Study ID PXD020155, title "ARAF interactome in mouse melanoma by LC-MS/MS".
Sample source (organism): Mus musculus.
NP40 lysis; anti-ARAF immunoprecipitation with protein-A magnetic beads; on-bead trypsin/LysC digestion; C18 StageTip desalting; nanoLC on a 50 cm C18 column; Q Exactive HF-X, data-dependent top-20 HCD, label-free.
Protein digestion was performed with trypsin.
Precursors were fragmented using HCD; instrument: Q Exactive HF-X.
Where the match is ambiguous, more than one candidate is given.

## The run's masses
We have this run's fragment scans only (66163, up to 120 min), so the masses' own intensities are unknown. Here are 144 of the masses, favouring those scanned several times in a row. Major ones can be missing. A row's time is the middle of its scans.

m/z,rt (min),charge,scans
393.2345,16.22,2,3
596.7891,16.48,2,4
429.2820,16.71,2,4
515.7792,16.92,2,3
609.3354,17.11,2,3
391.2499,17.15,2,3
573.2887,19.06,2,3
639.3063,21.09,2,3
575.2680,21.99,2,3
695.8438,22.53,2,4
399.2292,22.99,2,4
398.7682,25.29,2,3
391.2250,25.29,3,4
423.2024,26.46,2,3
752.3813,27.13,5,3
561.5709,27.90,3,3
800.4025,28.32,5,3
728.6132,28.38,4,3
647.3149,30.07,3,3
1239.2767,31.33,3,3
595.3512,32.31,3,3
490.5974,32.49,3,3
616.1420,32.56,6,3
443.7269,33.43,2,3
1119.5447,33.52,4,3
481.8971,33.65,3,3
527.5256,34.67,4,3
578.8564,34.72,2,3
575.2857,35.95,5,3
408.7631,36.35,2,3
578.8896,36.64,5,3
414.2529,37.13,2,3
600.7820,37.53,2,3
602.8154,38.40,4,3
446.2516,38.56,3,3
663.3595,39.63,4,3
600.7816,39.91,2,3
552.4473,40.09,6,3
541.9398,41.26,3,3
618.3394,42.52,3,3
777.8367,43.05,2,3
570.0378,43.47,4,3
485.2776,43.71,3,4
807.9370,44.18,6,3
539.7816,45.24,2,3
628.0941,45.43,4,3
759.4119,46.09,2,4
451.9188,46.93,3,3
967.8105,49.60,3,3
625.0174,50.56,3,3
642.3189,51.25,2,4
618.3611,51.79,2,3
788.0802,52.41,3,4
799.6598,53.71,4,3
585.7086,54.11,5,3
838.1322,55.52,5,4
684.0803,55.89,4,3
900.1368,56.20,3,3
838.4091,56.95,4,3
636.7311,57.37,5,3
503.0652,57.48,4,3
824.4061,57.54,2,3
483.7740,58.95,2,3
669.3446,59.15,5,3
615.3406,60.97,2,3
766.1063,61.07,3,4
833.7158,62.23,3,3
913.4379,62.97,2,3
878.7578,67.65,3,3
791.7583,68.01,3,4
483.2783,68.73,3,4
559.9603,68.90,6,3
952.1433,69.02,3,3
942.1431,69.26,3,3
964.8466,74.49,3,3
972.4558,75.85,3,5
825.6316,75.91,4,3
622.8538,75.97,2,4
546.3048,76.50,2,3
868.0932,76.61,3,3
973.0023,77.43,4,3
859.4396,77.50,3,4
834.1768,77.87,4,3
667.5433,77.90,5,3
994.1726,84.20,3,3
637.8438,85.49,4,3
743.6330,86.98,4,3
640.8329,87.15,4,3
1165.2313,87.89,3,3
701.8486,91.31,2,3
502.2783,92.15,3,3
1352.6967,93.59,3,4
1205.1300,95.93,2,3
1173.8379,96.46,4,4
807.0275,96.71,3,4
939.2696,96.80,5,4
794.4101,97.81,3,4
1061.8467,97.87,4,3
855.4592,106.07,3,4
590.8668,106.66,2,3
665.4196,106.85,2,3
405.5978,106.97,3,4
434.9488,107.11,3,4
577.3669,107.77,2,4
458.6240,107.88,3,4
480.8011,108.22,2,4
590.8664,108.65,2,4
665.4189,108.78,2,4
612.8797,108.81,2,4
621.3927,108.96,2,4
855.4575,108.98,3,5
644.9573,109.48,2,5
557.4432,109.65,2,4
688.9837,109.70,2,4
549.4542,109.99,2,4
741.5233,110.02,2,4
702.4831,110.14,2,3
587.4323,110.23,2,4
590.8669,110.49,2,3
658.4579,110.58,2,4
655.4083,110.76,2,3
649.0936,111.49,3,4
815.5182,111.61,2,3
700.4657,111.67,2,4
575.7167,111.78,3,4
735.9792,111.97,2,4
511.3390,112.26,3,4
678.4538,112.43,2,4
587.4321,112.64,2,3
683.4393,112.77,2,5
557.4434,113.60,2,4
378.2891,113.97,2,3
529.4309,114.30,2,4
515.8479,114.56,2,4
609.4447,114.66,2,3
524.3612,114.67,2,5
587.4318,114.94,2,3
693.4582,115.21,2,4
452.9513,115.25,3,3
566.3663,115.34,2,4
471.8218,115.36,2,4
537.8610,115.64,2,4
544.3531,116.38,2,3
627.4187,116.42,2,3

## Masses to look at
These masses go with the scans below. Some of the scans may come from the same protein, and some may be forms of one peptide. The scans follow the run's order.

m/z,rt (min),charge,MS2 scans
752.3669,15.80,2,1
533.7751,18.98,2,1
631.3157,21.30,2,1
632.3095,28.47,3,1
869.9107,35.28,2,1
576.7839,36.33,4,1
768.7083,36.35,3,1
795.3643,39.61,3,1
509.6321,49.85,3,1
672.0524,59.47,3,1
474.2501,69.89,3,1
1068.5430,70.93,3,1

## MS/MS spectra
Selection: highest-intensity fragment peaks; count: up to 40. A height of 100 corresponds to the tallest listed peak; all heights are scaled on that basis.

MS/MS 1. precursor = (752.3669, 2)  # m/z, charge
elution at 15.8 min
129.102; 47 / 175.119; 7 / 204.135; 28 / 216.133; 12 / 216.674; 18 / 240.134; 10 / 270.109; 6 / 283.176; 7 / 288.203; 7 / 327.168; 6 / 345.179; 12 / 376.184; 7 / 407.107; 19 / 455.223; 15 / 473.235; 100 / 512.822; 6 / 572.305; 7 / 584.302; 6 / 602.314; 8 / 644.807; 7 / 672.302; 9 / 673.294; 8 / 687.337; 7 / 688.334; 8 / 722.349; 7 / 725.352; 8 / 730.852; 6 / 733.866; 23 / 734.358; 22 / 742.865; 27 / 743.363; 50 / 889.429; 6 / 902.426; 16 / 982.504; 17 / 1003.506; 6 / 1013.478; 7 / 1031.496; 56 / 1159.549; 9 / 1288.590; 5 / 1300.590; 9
Match: SKEKESENVPGDGK (0.99)
Identified fragments:
y1-H2O 129.102
y2 204.135
b2 216.133
int PGD 270.109
b3-H2O 327.168
b3 345.179
y4 376.184
y5-H2O 455.223
y5 473.235
y6 572.305
b5-H2O 584.302
b5 602.314
y12²⁺ 644.807
precursor-H2O²⁺ 743.363
y9 902.426
a9 1003.506
b9-H2O 1013.478
b9 1031.496
y11 1159.549
y12 1288.590
b12 1300.590

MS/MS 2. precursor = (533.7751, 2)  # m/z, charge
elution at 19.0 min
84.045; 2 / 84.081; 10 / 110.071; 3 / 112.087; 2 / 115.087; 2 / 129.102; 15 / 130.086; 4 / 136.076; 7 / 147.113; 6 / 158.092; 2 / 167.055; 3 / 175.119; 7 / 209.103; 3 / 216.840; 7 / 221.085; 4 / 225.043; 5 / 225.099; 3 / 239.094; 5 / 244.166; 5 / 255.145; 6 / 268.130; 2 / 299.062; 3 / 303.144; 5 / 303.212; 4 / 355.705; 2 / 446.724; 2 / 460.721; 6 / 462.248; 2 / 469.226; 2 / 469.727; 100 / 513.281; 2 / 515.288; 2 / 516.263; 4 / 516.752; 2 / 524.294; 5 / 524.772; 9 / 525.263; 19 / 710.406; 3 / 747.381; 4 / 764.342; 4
Match: YREWERK (0.95)
Identified fragments:
immonium E-H2O 84.045
immonium K-NH3 84.081
immonium R-NH3 112.087
y1-H2O 129.102
y1-NH3 130.086
immonium Y 136.076
y1 147.113
b2-NH3 303.144
y2 303.212
b6²⁺ 460.721
precursor-H2O²⁺ 524.772
precursor-NH3²⁺ 525.263
y5 747.381
b5 764.342

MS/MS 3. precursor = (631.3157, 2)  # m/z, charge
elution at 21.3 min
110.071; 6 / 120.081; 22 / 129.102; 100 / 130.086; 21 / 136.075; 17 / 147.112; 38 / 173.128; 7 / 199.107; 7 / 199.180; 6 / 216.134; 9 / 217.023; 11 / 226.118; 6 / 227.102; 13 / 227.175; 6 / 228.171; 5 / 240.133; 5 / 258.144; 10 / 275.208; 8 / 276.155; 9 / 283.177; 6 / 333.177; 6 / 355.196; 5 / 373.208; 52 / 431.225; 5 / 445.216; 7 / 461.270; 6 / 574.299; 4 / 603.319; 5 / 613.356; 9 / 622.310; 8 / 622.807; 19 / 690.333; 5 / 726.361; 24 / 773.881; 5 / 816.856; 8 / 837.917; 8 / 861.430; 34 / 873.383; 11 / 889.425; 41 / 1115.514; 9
Match: NRNLGGNYPEK (0.99)
Identified fragments:
y1-H2O 129.102
y1-NH3 130.086
immonium Y 136.075
y1 147.112
int PE-CO 199.107
int PE 227.102
y2-H2O 258.144
y2 276.155
y3-H2O 355.196
y3 373.208
b8²⁺ 445.216
y10²⁺ 574.299
precursor-H2O²⁺ 622.310
precursor-NH3²⁺ 622.807
b7 726.361
a8 861.430
b8 889.425
b10 1115.514

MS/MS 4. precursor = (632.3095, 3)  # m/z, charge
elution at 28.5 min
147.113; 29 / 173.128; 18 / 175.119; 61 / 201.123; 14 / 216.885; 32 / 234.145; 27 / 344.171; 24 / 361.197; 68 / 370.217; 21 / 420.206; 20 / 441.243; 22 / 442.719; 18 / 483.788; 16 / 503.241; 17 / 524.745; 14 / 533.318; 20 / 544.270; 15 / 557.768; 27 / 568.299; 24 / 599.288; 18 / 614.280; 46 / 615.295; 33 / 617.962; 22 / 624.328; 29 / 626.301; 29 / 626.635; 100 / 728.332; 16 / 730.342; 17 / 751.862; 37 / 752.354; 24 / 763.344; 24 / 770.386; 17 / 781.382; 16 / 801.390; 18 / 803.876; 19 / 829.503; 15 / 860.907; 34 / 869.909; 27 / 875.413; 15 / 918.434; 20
Match: RNVPQGETEREYFNR (0.99)
Identified fragments:
y1 175.119
b3 370.217
y6²⁺ 442.719
y8²⁺ 557.768
y4 599.288
precursor-H2O³⁺ 626.301
precursor-NH3³⁺ 626.635
y5 728.332
b12²⁺ 730.342
y12²⁺ 763.344
b7 781.382
b13²⁺ 803.876
b14²⁺ 860.907
y14²⁺ 869.909

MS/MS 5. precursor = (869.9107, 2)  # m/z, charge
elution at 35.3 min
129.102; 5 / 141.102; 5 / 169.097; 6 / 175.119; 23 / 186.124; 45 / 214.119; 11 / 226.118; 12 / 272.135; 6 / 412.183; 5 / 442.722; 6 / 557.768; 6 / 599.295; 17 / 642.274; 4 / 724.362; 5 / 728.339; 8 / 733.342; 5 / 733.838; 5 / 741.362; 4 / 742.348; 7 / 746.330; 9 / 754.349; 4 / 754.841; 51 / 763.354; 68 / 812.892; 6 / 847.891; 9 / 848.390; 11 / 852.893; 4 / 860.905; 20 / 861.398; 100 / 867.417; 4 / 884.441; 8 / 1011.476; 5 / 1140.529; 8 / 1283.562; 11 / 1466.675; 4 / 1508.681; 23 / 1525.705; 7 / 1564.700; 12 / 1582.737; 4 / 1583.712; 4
Against scan 4, the neutral mass is about 156.10 Da lighter. Shared peaks include scan 4's y1, y4, y5, y8²⁺ and y12²⁺. Shifted by that mass: that scan's b3 to 214.119 (b2 here).
Match: NVPQGETEREYFNR (0.99)
Identified fragments:
y1 175.119
a2 186.124
b2 214.119
int PQ 226.118
y2-NH3 272.135
int PQGE 412.183
y8²⁺ 557.768
y4 599.295
int PQGETE 642.274
y5 728.339
y12-H2O²⁺ 754.349
y12-NH3²⁺ 754.841
y12²⁺ 763.354
y13²⁺ 812.892
precursor-H2O²⁺ 860.905
precursor-NH3²⁺ 861.398
y6-NH3 867.417
y6 884.441
b9 1011.476
b10 1140.529
y10-NH3 1283.562
y12-NH3 1508.681
y12 1525.705
b13 1564.700

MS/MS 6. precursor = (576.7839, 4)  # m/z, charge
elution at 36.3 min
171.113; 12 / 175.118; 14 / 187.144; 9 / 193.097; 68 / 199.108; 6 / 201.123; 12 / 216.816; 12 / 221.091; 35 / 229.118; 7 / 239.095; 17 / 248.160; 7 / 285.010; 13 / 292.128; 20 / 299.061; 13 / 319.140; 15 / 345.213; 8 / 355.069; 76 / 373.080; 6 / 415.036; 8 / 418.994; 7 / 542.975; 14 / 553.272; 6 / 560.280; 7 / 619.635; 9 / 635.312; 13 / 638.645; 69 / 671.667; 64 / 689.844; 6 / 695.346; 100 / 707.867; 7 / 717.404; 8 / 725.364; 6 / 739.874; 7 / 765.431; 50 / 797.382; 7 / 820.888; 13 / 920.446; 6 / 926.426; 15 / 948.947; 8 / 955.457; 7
Match: GYAVGAQPRPSANREDFSPER (0.90)
Identified fragments:
int AV 171.113
y1 175.118
a2 193.097
b2 221.091
b3 292.128
y14³⁺ 553.272
y16³⁺ 619.635
y5 635.312
y17³⁺ 638.645
y18³⁺ 671.667
y19³⁺ 695.346
y14-NH3²⁺ 820.888
y16-NH3²⁺ 920.446
y17-NH3²⁺ 948.947

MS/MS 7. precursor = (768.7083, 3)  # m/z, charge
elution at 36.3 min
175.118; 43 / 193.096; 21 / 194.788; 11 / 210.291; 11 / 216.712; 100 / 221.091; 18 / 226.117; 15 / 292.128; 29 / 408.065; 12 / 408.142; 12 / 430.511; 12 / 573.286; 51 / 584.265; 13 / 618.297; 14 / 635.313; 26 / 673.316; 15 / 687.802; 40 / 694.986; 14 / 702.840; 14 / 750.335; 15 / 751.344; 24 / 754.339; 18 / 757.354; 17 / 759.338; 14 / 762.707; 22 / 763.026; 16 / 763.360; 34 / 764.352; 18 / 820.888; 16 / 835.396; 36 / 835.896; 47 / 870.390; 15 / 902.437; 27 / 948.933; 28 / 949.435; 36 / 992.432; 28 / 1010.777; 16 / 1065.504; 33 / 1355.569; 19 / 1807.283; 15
The same neutral mass as scan 6, in a different charge state and at about the same time. The peaks in common include that scan's b2, b3, y1 and y5.
Match: GYAVGAQPRPSANREDFSPER (0.90)
Identified fragments:
y1 175.118
a2 193.096
b2 221.091
b3 292.128
y5-NH3 618.297
y5 635.313
y12²⁺ 702.840
y6 750.335
precursor-H2O³⁺ 762.707
precursor-NH3³⁺ 763.026
precursor-NH3³⁺ isotope 763.360
y14-NH3²⁺ 820.888
b16²⁺ 835.396
b16²⁺ isotope 835.896
y17-NH3²⁺ 948.933
y17-NH3²⁺ isotope 949.435
b20²⁺ 1065.504

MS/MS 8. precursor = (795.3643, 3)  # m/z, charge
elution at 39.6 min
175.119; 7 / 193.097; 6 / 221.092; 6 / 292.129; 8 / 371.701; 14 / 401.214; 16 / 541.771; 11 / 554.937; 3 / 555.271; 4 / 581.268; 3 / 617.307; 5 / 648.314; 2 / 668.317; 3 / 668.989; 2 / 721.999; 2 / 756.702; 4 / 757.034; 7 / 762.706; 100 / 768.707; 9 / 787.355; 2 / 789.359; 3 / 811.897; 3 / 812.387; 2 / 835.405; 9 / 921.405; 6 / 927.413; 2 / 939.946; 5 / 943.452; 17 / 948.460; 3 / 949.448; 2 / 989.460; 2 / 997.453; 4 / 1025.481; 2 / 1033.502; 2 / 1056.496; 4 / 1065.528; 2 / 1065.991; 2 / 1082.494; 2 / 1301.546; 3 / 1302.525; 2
Compared with scan 6, the neutral mass is about 79.96 Da heavier. Recurring here: scan 6's b2, b3 and y1. Shifted by that mass, divided by the ion's charge: that scan's y19³⁺ to 721.999.
Match: GYAVGAQPRPSANREDFS[+79.9663]PER (0.90)
Identified fragments:
y1 175.119
a2 193.097
b2 221.092
b3 292.129
y3 401.214
y5-H3PO4 617.307
y19³⁺ 721.999
precursor-H3PO4³⁺ 762.706
precursor-H2O³⁺ 789.359
b16²⁺ 835.405
b18-H3PO4²⁺ 943.452
y17-H3PO4²⁺ 948.460
y17²⁺ 997.453
y19-H3PO4²⁺ 1033.502
b20-H3PO4²⁺ 1056.496
y19²⁺ 1082.494

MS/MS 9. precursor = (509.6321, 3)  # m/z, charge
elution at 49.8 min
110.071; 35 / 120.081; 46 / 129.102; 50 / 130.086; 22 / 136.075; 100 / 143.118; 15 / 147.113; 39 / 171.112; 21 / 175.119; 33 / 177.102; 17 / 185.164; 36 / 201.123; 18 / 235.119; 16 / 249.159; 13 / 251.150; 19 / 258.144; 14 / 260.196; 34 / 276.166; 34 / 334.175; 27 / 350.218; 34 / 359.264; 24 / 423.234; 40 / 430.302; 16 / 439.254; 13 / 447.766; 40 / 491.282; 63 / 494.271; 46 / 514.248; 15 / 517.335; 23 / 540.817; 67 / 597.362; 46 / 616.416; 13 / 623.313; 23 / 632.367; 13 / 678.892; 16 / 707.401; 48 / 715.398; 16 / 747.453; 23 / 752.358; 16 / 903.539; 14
Match: LGYLVSPPQQIRR (0.99)
Identified fragments:
immonium Y 136.075
a2 143.118
b2 171.112
y1 175.119
b3 334.175
y7-NH3²⁺ 439.254
y7²⁺ 447.766
y8²⁺ 491.282
y9²⁺ 540.817
y10²⁺ 597.362
y11²⁺ 678.892
y12²⁺ 707.401
Likely interfering peptide: VIHLSNLPHSGYSDSAVLK, 4+, precursor 510.02. Ions: y1 147.113, y2 260.196, b3 350.218, y3 359.264, y4 430.302, y5 517.335

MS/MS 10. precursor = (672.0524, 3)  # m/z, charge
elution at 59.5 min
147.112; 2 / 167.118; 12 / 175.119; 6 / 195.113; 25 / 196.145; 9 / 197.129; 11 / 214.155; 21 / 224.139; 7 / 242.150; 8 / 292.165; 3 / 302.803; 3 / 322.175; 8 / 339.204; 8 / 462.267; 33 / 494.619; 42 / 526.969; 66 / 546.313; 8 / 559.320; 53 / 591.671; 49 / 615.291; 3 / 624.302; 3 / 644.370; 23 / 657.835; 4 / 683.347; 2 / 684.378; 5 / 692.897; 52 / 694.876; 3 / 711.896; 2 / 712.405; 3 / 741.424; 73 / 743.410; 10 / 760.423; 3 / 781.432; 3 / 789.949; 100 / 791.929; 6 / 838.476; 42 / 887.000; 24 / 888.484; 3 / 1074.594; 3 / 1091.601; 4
Match: QLPPPPPPVPPPRPLMQR (0.90)
Identified fragments:
int PP-CO 167.118
y1 175.119
int PP 195.113
int PV 197.129
a2 214.155
b2-H2O 224.139
b2 242.150
int PPP 292.165
b3-NH3 322.175
b3 339.204
y9²⁺ 546.313
y15³⁺ 559.320
y16³⁺ 591.671
y11²⁺ 644.370
y12-NH3²⁺ 684.378
y12²⁺ 692.897
y13²⁺ 741.424
y14-NH3²⁺ 781.432
y14²⁺ 789.949
y15²⁺ 838.476
y16²⁺ 887.000
y9-NH3 1074.594
y9 1091.601

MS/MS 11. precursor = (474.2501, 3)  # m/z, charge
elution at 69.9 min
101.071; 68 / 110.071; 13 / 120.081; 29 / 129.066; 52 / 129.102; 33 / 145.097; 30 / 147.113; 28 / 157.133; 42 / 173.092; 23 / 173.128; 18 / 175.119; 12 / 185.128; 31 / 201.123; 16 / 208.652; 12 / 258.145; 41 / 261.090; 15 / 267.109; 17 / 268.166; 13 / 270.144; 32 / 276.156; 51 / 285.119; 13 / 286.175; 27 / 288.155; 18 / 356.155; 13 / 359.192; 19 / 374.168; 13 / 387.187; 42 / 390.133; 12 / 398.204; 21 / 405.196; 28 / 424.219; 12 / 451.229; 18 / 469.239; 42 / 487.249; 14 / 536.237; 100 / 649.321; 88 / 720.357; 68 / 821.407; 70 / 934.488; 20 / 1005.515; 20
Match: GASSIAITALMEEK (0.99)
Identified fragments:
a2 101.071
b2 129.066
y1-H2O 129.102
int TA-CO 145.097
y1 147.113
int IA-CO 157.133
int TA 173.092
int SI-CO 173.128
int IA 185.128
int SI 201.123
y2-H2O 258.145
int ME 261.090
int AIT-H2O 268.166
int SSI-H2O 270.144
y2 276.156
b4-H2O 285.119
int AIT 286.175
int SSI 288.155
int ASSI 359.192
y3-H2O 387.187
int MEE 390.133
b5-H2O 398.204
y3 405.196
b6-H2O 469.239
b6 487.249
y4 536.237
y5 649.321
y6 720.357
y7 821.407
y8 934.488
y9 1005.515

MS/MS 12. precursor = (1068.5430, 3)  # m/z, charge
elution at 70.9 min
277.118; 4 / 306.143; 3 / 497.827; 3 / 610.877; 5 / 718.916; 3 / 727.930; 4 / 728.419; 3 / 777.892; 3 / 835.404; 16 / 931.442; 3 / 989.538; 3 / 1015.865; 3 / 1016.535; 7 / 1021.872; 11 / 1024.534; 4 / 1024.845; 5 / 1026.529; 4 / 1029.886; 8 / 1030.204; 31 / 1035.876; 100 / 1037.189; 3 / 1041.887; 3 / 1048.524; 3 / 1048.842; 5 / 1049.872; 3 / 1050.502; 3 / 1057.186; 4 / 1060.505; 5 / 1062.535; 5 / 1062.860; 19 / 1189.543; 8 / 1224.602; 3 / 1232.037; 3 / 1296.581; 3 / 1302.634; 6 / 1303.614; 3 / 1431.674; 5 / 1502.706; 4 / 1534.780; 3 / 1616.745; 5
Match: GYAVGAQPRPSANREDFS[+79.9663]PERLLPLNIR (0.55)
Identified fragments:
y8²⁺ 497.827
y10²⁺ 610.877
y12-H3PO4²⁺ 718.916
b15²⁺ 777.892
b16²⁺ 835.404
precursor-H3PO4³⁺ 1035.876
precursor-H2O³⁺ 1062.535
precursor-NH3³⁺ 1062.860

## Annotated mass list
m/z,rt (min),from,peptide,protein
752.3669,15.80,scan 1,SKEKESENVPGDGK,Rbbp6
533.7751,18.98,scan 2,YREWERK,Rbbp6
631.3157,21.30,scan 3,NRNLGGNYPEK,Rbbp6
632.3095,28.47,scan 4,RNVPQGETEREYFNR,Rbbp6
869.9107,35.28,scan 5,NVPQGETEREYFNR,Rbbp6
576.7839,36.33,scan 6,GYAVGAQPRPSANREDFSPER,Rbbp6
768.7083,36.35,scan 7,GYAVGAQPRPSANREDFSPER,Rbbp6
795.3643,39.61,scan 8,GYAVGAQPRPSANREDFS[+79.9663]PER,Rbbp6
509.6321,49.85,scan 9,LGYLVSPPQQIRR,Rbbp6
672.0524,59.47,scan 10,QLPPPPPPVPPPRPLMQR,Rbbp6
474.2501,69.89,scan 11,GASSIAITALMEEK,Rbbp6
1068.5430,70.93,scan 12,GYAVGAQPRPSANREDFS[+79.9663]PERLLPLNIR (uncertain),"Rbbp6, if the peptide is right"

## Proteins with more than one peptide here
- Scans 1, 2, 3, 4, 5, 6, 7, 8, 9, 10 and 11: 9 peptides of E3 ubiquitin-protein ligase RBBP6 (Rbbp6, P97868). These scans cover residues 336-353, 450-463, 512-524, 785-799, 828-834, 845-865, 892-902 and 917-930 of its 1790 residues. Scan 12 may belong here too.